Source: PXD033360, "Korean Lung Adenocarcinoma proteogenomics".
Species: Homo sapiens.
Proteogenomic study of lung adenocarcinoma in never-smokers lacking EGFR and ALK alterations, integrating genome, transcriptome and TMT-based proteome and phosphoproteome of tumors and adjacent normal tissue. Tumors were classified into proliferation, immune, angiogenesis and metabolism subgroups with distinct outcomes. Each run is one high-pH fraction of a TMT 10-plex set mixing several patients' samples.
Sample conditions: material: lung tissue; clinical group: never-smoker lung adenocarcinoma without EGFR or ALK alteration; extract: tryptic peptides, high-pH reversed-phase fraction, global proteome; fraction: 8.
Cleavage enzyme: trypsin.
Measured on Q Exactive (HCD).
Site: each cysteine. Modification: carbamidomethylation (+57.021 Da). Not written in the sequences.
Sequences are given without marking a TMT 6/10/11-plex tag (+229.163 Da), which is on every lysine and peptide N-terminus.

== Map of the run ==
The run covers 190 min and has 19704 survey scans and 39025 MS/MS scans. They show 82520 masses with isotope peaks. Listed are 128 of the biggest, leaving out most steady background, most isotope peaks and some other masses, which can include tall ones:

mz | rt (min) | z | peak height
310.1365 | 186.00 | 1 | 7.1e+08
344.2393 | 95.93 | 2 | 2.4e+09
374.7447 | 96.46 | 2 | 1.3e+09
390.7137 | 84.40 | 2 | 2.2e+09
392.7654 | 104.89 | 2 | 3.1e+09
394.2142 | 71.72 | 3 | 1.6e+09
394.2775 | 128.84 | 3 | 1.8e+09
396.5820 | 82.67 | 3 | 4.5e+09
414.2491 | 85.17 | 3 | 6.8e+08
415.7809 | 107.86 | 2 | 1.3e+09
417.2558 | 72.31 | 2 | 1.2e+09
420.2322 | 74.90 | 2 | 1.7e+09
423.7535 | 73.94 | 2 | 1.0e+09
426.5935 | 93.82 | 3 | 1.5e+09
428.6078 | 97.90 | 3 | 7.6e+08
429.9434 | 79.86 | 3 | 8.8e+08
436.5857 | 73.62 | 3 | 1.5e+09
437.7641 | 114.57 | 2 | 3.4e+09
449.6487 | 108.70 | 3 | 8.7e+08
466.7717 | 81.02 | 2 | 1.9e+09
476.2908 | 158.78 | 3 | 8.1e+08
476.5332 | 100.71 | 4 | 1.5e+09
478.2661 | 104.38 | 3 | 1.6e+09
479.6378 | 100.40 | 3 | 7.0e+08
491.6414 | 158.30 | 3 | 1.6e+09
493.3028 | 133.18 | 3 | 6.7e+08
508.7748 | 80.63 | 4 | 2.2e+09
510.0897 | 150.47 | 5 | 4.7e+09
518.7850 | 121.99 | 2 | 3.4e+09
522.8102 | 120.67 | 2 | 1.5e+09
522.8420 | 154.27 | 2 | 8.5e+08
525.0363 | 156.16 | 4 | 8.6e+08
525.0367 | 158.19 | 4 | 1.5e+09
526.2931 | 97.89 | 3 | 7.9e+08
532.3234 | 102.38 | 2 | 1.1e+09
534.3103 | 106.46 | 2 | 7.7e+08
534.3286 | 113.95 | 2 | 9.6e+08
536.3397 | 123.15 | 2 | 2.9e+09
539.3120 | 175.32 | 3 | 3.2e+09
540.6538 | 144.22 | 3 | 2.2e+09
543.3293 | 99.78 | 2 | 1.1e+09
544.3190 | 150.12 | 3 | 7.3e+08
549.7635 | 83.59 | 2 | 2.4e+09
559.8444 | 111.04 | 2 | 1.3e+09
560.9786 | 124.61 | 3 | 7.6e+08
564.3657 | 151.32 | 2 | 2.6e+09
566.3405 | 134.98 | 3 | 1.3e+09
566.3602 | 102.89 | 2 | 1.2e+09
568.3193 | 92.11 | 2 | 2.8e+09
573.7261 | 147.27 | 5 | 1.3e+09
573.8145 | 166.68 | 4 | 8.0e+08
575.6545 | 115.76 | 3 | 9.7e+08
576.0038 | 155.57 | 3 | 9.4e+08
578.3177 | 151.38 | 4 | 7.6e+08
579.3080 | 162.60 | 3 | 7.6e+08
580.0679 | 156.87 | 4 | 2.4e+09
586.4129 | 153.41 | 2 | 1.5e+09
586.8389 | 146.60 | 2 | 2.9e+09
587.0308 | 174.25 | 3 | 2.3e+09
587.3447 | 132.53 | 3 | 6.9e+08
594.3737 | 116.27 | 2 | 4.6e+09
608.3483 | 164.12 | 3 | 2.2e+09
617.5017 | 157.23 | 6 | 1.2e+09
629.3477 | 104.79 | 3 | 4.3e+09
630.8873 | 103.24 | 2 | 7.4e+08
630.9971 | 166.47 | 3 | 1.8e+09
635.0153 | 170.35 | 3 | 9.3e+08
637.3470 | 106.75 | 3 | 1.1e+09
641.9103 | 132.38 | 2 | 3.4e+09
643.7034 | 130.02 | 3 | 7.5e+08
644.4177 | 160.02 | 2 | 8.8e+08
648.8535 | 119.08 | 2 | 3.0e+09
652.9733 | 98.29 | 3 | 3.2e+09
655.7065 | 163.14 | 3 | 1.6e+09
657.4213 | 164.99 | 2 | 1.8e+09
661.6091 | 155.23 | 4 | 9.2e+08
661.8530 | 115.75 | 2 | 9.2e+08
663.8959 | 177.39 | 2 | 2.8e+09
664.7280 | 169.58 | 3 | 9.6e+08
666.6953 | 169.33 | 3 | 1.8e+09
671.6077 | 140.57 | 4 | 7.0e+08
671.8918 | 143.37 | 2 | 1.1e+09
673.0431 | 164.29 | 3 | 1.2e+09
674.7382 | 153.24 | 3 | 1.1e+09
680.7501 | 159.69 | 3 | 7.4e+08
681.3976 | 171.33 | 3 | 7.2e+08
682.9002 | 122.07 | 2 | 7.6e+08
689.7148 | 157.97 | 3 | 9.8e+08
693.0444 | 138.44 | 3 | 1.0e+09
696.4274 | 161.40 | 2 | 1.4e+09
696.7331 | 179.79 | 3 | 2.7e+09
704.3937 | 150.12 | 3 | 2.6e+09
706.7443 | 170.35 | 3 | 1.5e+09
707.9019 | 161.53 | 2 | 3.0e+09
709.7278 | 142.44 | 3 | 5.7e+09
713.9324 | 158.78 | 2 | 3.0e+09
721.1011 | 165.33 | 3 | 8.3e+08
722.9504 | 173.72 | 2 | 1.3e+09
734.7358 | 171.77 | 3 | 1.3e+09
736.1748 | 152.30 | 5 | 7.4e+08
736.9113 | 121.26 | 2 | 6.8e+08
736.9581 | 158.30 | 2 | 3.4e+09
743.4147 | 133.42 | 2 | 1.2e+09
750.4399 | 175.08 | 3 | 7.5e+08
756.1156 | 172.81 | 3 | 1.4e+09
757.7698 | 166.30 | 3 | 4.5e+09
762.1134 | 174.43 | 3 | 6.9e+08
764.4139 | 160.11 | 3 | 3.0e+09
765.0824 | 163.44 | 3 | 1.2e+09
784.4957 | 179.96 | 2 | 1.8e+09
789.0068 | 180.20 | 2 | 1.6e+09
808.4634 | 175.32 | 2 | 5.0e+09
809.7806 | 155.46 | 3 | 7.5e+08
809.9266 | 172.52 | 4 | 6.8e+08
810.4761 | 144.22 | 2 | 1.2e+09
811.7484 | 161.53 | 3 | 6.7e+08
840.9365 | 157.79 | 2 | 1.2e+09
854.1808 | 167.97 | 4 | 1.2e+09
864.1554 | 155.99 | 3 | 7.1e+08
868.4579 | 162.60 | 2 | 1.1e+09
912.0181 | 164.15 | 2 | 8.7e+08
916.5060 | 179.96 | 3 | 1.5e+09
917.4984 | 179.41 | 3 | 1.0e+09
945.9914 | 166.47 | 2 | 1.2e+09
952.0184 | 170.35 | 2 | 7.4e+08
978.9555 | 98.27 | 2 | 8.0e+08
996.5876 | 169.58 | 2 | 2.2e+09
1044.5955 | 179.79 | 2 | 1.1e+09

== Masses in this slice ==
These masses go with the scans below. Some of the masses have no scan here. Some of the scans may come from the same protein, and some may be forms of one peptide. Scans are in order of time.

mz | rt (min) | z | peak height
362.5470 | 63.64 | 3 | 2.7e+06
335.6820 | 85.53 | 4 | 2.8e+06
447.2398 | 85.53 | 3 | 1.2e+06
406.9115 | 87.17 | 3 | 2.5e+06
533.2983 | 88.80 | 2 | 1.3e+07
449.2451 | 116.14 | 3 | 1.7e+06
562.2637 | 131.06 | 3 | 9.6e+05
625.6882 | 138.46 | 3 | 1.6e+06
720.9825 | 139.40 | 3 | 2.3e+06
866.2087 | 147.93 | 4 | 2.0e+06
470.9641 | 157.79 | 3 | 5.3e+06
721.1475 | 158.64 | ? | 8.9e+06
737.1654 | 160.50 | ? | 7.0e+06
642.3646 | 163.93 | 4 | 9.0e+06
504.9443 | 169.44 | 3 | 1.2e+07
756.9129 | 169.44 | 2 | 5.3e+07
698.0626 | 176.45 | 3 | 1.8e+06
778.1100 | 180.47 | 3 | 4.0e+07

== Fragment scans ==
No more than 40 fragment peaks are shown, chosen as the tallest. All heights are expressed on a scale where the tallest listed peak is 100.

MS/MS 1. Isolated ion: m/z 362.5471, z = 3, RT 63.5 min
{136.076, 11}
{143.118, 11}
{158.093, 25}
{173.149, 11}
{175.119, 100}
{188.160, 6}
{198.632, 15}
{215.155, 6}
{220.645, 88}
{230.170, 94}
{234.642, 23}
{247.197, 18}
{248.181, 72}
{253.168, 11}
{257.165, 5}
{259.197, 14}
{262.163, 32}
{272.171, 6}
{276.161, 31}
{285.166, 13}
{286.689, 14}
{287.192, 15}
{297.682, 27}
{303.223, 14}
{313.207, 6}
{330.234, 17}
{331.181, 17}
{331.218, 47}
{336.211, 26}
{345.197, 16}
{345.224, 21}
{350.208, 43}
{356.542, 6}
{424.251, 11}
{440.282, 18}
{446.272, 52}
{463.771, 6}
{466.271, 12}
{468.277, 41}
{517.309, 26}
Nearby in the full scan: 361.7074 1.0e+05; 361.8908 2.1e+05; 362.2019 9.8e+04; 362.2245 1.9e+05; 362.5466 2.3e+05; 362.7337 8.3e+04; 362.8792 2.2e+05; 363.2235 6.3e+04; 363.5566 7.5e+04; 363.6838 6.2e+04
Candidate peptides:
1. THTATGIR (99%)
Protein: Integrin alpha-M (ITGAM, P11215)
Peak identities: 158.093 (y1-NH3), 175.119 (y1), 230.170 (intact tag), 234.642 (b2++), 276.161 (b3-H2O++), 285.166 (b3++), 303.223 (a1), 331.218 (b1), 345.224 (y3), 356.542 (parent-H2O+++), 440.282 (a2), 446.272 (y4), 468.277 (b2), 517.309 (y5)

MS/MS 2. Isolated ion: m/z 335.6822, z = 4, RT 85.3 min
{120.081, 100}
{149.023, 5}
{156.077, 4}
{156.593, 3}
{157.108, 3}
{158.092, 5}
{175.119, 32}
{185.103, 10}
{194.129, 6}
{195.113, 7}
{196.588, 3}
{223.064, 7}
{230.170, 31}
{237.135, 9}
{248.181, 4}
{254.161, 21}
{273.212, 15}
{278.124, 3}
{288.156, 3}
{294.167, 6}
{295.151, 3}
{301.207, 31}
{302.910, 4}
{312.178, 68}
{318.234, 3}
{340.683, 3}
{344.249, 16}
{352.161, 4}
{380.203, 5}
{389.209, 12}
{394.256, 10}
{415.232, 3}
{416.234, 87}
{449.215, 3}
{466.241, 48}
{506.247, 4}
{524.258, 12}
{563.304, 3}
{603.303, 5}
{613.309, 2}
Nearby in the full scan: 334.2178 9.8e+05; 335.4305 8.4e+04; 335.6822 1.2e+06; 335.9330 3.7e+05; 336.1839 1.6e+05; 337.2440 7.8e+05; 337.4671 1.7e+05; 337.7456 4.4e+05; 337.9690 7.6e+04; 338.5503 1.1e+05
Candidate peptides:
1. ADFPRPDHR (99%)
Protein: Scaffold attachment factor B2 (SAFB2, Q14151)
Peak identities: 120.081 (immonium F), 156.593 (y2++), 157.108 (y1-H2O), 158.092 (y1-NH3), 175.119 (y1), 230.170 (intact tag), 254.161 (int. PR), 273.212 (a1), 294.167 (y2-H2O), 295.151 (y2-NH3), 301.207 (b1), 312.178 (y2), 340.683 (y5++), 380.203 (y6-H2O++), 389.209 (y6++), 416.234 (b2), 466.241 (int. PRPD), 506.247 (y4-H2O), 524.258 (y4), 563.304 (b3), 603.303 (int. PRPDH)

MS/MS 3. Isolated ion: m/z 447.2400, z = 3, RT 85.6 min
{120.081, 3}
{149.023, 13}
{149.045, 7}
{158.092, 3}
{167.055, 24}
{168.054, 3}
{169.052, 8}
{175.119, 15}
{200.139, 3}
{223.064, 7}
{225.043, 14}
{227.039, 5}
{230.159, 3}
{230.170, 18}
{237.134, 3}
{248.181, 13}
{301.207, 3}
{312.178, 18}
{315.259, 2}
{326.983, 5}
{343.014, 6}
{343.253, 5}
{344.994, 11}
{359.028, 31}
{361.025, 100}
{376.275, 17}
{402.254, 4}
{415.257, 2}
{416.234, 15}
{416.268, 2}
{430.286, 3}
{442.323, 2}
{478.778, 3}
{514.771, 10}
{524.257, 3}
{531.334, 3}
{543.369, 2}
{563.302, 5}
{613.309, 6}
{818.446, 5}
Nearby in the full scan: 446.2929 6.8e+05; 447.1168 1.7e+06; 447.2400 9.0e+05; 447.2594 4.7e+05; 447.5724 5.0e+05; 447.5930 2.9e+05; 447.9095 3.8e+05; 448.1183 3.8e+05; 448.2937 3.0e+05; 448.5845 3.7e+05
Same neutral mass as scan 2, in a different charge state and at about the same time. Recurring here: scan 2's b1, b2, b3, y1, y2 and y4.
Candidate peptides:
1. ADFPRPDHR (99%)
Protein: Scaffold attachment factor B2 (SAFB2, Q14151)
Peak identities: 120.081 (immonium F), 158.092 (y1-NH3), 175.119 (y1), 230.170 (intact tag), 301.207 (b1), 312.178 (y2), 416.234 (b2), 514.771 (b7++), 524.257 (y4), 563.302 (b3)

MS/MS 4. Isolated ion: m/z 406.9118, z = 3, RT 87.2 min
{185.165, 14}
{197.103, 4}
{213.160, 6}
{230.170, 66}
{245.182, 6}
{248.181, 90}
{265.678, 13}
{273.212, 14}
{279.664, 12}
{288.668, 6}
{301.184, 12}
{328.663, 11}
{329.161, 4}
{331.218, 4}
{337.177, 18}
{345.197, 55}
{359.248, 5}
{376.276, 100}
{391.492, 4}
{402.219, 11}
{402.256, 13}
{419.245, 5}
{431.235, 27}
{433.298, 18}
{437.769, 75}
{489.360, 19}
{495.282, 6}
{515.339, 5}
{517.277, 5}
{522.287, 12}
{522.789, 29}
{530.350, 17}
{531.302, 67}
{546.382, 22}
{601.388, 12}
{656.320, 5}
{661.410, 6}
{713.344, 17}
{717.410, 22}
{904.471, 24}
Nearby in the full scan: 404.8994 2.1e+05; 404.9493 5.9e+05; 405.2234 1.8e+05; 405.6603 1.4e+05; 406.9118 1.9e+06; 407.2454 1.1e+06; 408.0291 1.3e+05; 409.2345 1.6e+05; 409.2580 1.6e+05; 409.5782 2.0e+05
Candidate peptides:
1. DGRDGLK (99%)
Protein: Pulmonary surfactant-associated protein A1 (SFTPA1, Q8IWL2)
Peak identities: 230.170 (intact tag), 245.182 (y2++), 279.664 (b3++), 328.663 (b4-NH3++), 337.177 (b4++), 345.197 (b1), 359.248 (y1-NH3), 376.276 (y1), 402.219 (b2), 437.769 (y6++), 489.360 (y2), 546.382 (y3), 656.320 (b4-NH3), 661.410 (y4), 713.344 (b5-NH3)

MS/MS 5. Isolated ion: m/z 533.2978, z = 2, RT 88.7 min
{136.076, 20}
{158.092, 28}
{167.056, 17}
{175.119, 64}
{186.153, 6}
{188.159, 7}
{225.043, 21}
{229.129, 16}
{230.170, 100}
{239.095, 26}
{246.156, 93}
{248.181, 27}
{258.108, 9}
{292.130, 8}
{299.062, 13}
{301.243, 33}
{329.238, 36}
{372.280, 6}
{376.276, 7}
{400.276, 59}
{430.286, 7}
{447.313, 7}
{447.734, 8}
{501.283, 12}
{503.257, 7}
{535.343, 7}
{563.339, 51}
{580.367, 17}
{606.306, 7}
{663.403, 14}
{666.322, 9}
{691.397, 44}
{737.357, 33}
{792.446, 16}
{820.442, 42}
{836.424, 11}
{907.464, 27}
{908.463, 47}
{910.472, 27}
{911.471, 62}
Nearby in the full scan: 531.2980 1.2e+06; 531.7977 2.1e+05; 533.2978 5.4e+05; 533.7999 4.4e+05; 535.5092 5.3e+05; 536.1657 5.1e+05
Candidate peptides:
1. VAYQEAR (99%)
Protein: Nuclear pore membrane glycoprotein 210 (NUP210, Q8TEM1)
Peak identities: 136.076 (immonium Y), 158.092 (y1-NH3), 175.119 (y1), 229.129 (y2-NH3), 230.170 (intact tag), 246.156 (y2), 258.108 (int. QE), 292.130 (int. YQ), 301.243 (a1), 329.238 (b1), 372.280 (a2), 400.276 (b2), 503.257 (y4), 535.343 (a3), 563.339 (b3), 663.403 (a4), 666.322 (y5), 691.397 (b4), 737.357 (y6), 792.446 (a5), 820.442 (b5)

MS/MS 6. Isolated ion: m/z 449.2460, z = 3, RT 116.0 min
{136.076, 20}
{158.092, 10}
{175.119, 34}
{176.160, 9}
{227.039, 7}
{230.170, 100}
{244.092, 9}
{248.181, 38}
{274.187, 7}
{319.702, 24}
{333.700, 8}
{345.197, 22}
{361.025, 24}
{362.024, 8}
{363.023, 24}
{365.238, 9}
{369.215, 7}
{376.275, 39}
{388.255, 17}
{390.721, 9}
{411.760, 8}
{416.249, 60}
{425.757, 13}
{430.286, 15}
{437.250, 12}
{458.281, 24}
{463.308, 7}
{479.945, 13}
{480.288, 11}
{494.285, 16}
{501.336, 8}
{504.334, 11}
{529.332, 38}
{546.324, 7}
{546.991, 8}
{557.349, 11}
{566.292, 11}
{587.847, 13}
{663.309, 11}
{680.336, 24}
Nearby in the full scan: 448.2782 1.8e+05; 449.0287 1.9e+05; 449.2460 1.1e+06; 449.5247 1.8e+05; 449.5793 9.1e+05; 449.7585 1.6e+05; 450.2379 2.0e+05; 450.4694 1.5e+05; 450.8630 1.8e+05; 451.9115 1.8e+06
Candidate peptides:
1. WLHNEYVR (99%)
Protein: Protein unc-13 homolog B (UNC13B, O14795)
Peak identities: 136.076 (immonium Y), 158.092 (y1-NH3), 175.119 (y1), 230.170 (intact tag), 274.187 (y2), 333.700 (b3++), 388.255 (a1), 390.721 (b4++), 416.249 (b1), 437.250 (y3), 501.336 (a2), 529.332 (b2), 566.292 (y4), 663.309 (y5-NH3), 680.336 (y5)

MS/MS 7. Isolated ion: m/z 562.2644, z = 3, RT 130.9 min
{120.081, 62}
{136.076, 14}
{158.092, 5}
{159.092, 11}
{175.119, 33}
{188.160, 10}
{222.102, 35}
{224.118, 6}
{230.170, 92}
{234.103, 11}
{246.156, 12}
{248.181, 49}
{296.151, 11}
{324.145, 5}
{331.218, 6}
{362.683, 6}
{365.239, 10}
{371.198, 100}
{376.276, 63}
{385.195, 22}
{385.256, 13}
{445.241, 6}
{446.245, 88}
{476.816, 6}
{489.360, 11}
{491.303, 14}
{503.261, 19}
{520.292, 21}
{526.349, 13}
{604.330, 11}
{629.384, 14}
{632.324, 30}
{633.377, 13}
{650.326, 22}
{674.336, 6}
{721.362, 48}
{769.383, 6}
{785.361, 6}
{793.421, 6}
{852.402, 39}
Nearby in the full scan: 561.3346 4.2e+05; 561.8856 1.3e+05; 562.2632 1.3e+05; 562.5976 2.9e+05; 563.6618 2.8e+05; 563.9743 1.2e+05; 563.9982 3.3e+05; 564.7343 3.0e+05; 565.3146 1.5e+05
Candidate peptides:
1. TDWHMAFTGM(+15.99)SR (85%)
2. TDWHM(+15.99)AFTGMSR (10%)
Same sequence; the site is what is uncertain.
Protein: Protein PRRC1 (PRRC1, Q96M27)
Peak identities for the leading candidate: 120.081 (immonium F), 158.092 (y1-NH3), 159.092 (immonium W), 175.119 (y1), 230.170 (intact tag), 331.218 (b1), 385.195 (b4++), 446.245 (b2), 503.261 (y5-CH4SO), 604.330 (a3), 632.324 (b3), 650.326 (y6-CH4SO), 721.362 (y7-CH4SO), 769.383 (b4), 785.361 (y7), 852.402 (y8-CH4SO)

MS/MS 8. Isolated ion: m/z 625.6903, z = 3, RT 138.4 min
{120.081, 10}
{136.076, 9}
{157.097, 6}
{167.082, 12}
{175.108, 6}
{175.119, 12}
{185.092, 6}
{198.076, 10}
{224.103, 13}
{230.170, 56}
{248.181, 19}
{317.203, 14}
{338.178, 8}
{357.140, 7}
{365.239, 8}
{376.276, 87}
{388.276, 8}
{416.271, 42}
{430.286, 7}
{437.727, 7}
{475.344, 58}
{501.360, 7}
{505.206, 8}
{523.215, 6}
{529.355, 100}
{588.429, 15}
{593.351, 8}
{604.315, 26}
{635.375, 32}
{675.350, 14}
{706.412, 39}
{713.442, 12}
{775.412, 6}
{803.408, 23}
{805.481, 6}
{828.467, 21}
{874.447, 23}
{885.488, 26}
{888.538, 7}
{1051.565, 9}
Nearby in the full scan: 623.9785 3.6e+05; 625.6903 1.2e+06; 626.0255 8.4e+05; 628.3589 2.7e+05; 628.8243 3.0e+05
Candidate peptides:
1. TESGAQALGNELVK (99%)
Protein: Dedicator of cytokinesis protein 9 (DOCK9, Q9BZ29)
Peak identities: 230.170 (intact tag), 376.276 (y1), 475.344 (y2), 588.429 (y3), 604.315 (b4), 675.350 (b5), 775.412 (a6), 803.408 (b6), 874.447 (b7), 888.538 (y6)

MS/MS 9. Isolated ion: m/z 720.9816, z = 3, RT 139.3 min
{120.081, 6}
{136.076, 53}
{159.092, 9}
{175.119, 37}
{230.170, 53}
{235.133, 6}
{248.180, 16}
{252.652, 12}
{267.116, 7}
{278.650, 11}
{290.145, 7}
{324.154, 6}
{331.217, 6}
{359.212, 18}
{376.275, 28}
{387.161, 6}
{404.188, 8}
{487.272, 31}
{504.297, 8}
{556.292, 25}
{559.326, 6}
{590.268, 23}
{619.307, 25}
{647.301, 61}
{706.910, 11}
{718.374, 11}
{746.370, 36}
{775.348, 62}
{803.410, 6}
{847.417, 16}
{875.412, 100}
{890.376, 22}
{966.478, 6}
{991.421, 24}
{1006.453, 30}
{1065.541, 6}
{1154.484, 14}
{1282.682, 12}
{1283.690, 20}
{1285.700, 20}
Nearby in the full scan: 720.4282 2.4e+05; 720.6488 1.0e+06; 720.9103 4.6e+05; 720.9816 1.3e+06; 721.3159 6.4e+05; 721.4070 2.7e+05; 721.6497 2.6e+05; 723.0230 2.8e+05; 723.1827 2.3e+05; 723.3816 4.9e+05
Candidate peptides:
1. EQCVEMYTDGQWNDR isolated at M+1 (99%)
Protein: Pulmonary surfactant-associated protein A1 (SFTPA1, Q8IWL2) (or a close relative)
Peak identities: 136.076 (immonium Y), 159.092 (immonium W), 175.119 (y1), 230.170 (intact tag), 290.145 (y2), 331.217 (a1), 359.212 (b1), 387.161 (y3-NH3), 404.188 (y3), 487.272 (b2), 590.268 (y4), 619.307 (a3), 647.301 (b3), 718.374 (a4), 746.370 (b4), 775.348 (y6), 847.417 (a5), 875.412 (b5), 890.376 (y7), 991.421 (y8), 1006.453 (b6), 1154.484 (y9)

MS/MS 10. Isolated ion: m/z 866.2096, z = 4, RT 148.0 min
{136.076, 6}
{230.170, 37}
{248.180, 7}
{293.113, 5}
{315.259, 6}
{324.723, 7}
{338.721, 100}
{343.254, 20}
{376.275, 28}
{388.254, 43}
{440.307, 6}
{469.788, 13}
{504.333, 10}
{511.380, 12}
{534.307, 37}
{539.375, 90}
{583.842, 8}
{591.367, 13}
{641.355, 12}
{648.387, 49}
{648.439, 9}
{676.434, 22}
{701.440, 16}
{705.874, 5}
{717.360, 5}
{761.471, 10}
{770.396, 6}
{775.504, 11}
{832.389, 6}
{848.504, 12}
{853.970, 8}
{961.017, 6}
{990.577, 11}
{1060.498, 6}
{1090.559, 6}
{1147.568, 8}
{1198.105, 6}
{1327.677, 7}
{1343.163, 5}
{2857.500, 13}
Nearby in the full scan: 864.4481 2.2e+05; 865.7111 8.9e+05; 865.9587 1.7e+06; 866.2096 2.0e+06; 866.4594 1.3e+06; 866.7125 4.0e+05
Candidate peptides:
1. LPVHVYEVDEEVDKDEDAASLGSQK isolated at M+2 (99%)
Protein: Dedicator of cytokinesis protein 9 (DOCK9, Q9BZ29)
Peak identities: 136.076 (immonium Y), 230.170 (intact tag), 293.113 (int. YE), 315.259 (a1), 338.721 (b4++), 343.254 (b1), 376.275 (y1), 388.254 (b5++), 440.307 (b2), 469.788 (b6++), 504.333 (y2), 511.380 (a3), 534.307 (b7++), 539.375 (b3), 583.842 (b8++), 591.367 (y3), 641.355 (b9++), 648.387 (y4), 648.439 (a4), 676.434 (b4), 705.874 (b10++), 717.360 (int. DKDE), 761.471 (y5), 770.396 (b11++), 775.504 (b5), 848.504 (y6), 853.970 (y12++), 961.017 (y14++), 990.577 (y8), 1147.568 (y17++), 1343.163 (y20++)

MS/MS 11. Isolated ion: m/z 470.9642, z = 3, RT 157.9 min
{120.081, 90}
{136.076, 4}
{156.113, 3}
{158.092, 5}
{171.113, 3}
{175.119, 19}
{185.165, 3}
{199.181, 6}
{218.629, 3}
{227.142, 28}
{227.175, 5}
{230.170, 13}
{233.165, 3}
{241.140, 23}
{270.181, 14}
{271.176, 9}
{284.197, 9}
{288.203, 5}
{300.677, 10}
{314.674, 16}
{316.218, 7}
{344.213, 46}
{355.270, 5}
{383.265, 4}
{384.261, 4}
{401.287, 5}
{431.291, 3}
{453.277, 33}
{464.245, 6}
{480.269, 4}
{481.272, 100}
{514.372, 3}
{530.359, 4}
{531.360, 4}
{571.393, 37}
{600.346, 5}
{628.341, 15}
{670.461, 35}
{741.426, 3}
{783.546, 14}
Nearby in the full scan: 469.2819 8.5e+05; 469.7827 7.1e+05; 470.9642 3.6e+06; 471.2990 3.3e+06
Candidate peptides:
1. NHFLVGLLLR (99%)
Protein: Dedicator of cytokinesis protein 9 (DOCK9, Q9BZ29)
Peak identities: 120.081 (immonium F), 158.092 (y1-NH3), 171.113 (int. GL), 175.119 (y1), 199.181 (int. LL-CO), 227.175 (int. LL), 230.170 (intact tag), 241.140 (b2++), 270.181 (int. LVG), 271.176 (y2-NH3), 284.197 (int. GLL), 288.203 (y2), 314.674 (b3++), 316.218 (a1), 344.213 (b1), 383.265 (int. LVGL), 384.261 (y3-NH3), 401.287 (y3), 453.277 (a2), 464.245 (b2-NH3), 481.272 (b2), 514.372 (y4), 571.393 (y5), 600.346 (a3), 628.341 (b3), 670.461 (y6), 741.426 (b4), 783.546 (y7)

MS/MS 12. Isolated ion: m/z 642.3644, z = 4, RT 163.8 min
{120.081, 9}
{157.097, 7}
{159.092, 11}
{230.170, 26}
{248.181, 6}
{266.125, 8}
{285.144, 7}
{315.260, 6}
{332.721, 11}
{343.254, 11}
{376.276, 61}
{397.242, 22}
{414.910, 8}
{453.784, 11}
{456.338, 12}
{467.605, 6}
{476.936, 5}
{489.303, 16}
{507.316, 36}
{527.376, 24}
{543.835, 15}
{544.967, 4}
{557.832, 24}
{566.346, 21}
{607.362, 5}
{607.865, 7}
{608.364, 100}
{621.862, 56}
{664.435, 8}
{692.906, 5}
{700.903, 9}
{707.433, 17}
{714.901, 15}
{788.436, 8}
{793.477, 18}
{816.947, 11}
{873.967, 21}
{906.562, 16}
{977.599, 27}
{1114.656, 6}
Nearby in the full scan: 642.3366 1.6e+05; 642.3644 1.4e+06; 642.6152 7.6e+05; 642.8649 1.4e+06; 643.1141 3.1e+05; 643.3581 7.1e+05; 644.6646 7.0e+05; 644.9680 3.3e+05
Candidate peptides:
1. IIAHELAHQWFGNLVTMK (99%)
Protein: Leucyl-cystinyl aminopeptidase (LNPEP, Q9UIQ6)
Peak identities: 120.081 (immonium F), 159.092 (immonium W), 230.170 (intact tag), 266.125 (int. HQ), 315.260 (a1), 332.721 (b4++), 343.254 (b1), 376.276 (y1), 397.242 (b5++), 414.910 (b9+++), 453.784 (b6++), 456.338 (b2), 476.936 (b10+++), 489.303 (b7++), 507.316 (y2), 527.376 (b3), 544.967 (b12+++), 557.832 (b8++), 608.364 (y3), 621.862 (b9++), 664.435 (b4), 707.433 (y4), 714.901 (b10++), 788.436 (b11++), 793.477 (b5), 816.947 (b12++), 873.967 (b13++), 906.562 (b6), 977.599 (b7), 1114.656 (b8)

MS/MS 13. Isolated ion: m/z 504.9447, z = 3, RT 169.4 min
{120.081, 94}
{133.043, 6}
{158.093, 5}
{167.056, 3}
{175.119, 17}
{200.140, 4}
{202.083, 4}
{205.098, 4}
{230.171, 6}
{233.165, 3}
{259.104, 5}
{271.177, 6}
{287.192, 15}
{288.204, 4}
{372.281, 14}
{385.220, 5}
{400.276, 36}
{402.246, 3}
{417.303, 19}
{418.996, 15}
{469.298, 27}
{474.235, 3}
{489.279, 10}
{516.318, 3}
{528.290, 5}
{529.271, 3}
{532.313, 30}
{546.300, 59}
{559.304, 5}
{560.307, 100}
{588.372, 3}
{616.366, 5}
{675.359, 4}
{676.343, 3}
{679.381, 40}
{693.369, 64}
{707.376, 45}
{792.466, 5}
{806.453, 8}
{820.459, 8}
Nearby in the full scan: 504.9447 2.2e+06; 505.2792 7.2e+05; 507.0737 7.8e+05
Candidate peptides:
1. GLCFLFGSNLR (99%)
Protein: Integrin alpha-M (ITGAM, P11215)
Peak identities: 120.081 (immonium F), 133.043 (immonium C(cam)), 158.093 (y1-NH3), 175.119 (y1), 202.083 (int. SN), 205.098 (int. FG), 230.171 (intact tag), 259.104 (int. GSN), 271.177 (y2-NH3), 287.192 (b1), 288.204 (y2), 372.281 (a2), 385.220 (y3-NH3), 400.276 (b2), 402.246 (y3), 489.279 (y4), 528.290 (y5-H2O), 529.271 (y5-NH3), 532.313 (a3), 546.300 (y5), 560.307 (b3), 675.359 (y6-H2O), 676.343 (y6-NH3), 679.381 (a4), 693.369 (y6), 707.376 (b4), 792.466 (a5), 806.453 (y7), 820.459 (b5)

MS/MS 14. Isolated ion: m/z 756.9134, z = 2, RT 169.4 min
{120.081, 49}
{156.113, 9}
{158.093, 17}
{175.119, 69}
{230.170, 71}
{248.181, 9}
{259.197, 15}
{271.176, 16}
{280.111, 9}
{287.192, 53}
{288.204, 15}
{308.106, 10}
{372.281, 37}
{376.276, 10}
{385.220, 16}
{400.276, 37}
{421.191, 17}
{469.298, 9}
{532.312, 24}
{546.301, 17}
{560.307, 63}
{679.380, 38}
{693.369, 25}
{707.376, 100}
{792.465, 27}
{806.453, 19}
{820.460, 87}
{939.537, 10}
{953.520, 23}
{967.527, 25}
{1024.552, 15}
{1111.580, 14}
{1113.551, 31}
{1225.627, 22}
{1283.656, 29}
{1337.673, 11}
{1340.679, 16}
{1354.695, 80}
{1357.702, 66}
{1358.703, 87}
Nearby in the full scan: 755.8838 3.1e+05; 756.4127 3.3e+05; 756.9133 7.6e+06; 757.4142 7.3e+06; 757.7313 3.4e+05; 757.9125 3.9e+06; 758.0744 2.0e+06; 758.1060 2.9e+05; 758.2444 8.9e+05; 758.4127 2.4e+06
Same neutral mass as scan 13, in a different charge state and at about the same time. Shared peaks include that scan's b3, b4, b5, y1, y2, y5, y6 and y7.
Candidate peptides:
1. GLCFLFGSNLR (99%)
Protein: Integrin alpha-M (ITGAM, P11215)
Peak identities: 120.081 (immonium F), 158.093 (y1-NH3), 175.119 (y1), 230.170 (intact tag), 259.197 (a1), 271.176 (y2-NH3), 280.111 (int. CF-CO), 287.192 (b1), 288.204 (y2), 308.106 (int. CF), 372.281 (a2), 385.220 (y3-NH3), 400.276 (b2), 421.191 (int. LCF), 532.312 (a3), 546.301 (y5), 560.307 (b3), 679.380 (a4), 693.369 (y6), 707.376 (b4), 792.465 (a5), 806.453 (y7), 820.460 (b5), 939.537 (a6), 953.520 (y8), 967.527 (b6), 1024.552 (b7), 1111.580 (b8), 1113.551 (y9), 1225.627 (b9)

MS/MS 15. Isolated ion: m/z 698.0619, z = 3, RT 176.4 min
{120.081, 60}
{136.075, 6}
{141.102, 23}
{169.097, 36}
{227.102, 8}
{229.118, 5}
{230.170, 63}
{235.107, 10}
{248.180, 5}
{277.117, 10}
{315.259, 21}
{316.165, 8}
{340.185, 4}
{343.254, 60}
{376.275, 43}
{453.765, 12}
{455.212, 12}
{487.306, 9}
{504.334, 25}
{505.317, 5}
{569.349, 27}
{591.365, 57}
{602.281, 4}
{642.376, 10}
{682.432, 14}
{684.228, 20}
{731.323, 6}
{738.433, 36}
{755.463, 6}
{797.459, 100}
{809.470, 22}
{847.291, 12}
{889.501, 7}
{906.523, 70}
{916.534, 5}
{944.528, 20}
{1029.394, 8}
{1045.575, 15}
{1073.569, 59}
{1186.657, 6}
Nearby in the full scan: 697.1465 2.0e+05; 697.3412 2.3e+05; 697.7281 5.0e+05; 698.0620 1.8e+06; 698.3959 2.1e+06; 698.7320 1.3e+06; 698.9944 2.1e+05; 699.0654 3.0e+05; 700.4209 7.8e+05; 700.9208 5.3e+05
Candidate peptides:
1. IPELDFEIPAFSQK (99%)
Protein: Zinc finger protein ZPR1 (ZPR1, O75312)
Peak identities: 120.081 (immonium F), 141.102 (int. PA-CO), 169.097 (int. PA), 227.102 (int. PE), 229.118 (int. LD), 230.170 (intact tag), 235.107 (int. FS), 277.117 (int. FE), 315.259 (a1), 316.165 (int. PAF), 340.185 (int. PEL), 343.254 (b1), 376.275 (y1), 453.765 (y6++), 455.212 (int. PELD), 487.306 (y2-NH3), 504.334 (y2), 569.349 (b3), 591.365 (y3), 602.281 (int. PELDF), 682.432 (b4), 731.323 (int. PELDFE), 738.433 (y4), 797.459 (b5), 809.470 (y5), 889.501 (y6-NH3), 906.523 (y6), 916.534 (a6), 944.528 (b6), 1045.575 (a7), 1073.569 (b7), 1186.657 (b8)

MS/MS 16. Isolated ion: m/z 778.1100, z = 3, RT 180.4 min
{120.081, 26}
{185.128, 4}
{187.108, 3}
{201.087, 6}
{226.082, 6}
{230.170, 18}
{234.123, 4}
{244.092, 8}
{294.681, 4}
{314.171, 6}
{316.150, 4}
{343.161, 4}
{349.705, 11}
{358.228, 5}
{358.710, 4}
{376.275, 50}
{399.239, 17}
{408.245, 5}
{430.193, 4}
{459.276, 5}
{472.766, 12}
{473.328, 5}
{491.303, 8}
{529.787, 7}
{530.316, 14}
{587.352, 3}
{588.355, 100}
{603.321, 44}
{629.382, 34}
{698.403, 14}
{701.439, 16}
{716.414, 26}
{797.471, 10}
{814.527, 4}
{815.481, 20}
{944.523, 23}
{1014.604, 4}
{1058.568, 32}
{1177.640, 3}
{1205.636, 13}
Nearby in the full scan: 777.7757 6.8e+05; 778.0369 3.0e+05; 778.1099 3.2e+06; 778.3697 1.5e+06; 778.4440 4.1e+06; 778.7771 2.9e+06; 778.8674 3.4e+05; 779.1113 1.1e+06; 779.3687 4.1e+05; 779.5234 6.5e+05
Candidate peptides:
1. QTAVSVENFIAELLPDK (99%)
Protein: Protein PRRC1 (PRRC1, Q96M27)
Peak identities: 120.081 (immonium F), 185.128 (int. IA), 187.108 (int. VS), 201.087 (int. AE), 226.082 (int. EN-H2O), 230.170 (intact tag), 244.092 (int. EN), 294.681 (y3++), 314.171 (int. IAE), 316.150 (int. SVE), 343.161 (int. VEN), 358.228 (b1), 376.275 (y1), 430.193 (int. SVEN), 459.276 (b2), 491.303 (y2), 530.316 (b3), 588.355 (y3), 629.382 (b4), 698.403 (b5-H2O), 701.439 (y4), 716.414 (b5), 797.471 (b6-H2O), 814.527 (y5), 815.481 (b6), 944.523 (b7), 1014.604 (y7), 1058.568 (b8), 1177.640 (a9), 1205.636 (b9)

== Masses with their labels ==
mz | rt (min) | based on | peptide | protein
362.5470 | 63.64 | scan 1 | THTATGIR | ITGAM
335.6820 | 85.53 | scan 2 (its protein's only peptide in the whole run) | ADFPRPDHR | SAFB2 (rests on one peptide)
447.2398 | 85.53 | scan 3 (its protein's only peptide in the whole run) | ADFPRPDHR | SAFB2 (rests on one peptide)
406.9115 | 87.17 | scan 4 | DGRDGLK | SFTPA1
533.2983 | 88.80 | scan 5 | VAYQEAR | NUP210
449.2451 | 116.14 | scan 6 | WLHNEYVR | UNC13B
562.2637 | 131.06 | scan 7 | TDWHMAFTGM(+15.99)SR (site uncertain) | PRRC1
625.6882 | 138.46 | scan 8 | TESGAQALGNELVK | DOCK9
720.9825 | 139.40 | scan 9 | EQCVEMYTDGQWNDR isolated at M+1 | SFTPA1 (or a close relative)
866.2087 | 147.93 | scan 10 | LPVHVYEVDEEVDKDEDAASLGSQK isolated at M+2 | DOCK9
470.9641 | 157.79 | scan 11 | NHFLVGLLLR | DOCK9
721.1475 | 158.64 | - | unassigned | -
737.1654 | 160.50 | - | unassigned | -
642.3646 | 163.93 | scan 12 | IIAHELAHQWFGNLVTMK | LNPEP
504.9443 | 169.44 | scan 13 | GLCFLFGSNLR | ITGAM
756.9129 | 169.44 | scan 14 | GLCFLFGSNLR | ITGAM
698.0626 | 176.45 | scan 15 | IPELDFEIPAFSQK | ZPR1
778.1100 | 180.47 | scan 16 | QTAVSVENFIAELLPDK | PRRC1

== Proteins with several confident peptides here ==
- Scans 1, 13 and 14: 2 peptides of Integrin alpha-M (ITGAM, P11215). These scans cover residues 121-131 and 225-232 of its 1152 residues.
- Scans 4 and 9: 2 peptides of Pulmonary surfactant-associated protein A1 (SFTPA1, Q8IWL2). These scans cover residues 45-51 and 222-236 of its 248 residues. 1 of the peptides could also come from a close relative.
- Scans 7 and 16: 2 peptides of Protein PRRC1 (PRRC1, Q96M27). These scans cover residues 326-342 and 410-421 of its 445 residues.
- Scans 8, 10 and 11: 3 peptides of Dedicator of cytokinesis protein 9 (DOCK9, Q9BZ29). These scans cover residues 148-172, 838-851 and 1111-1120 of its 2069 residues.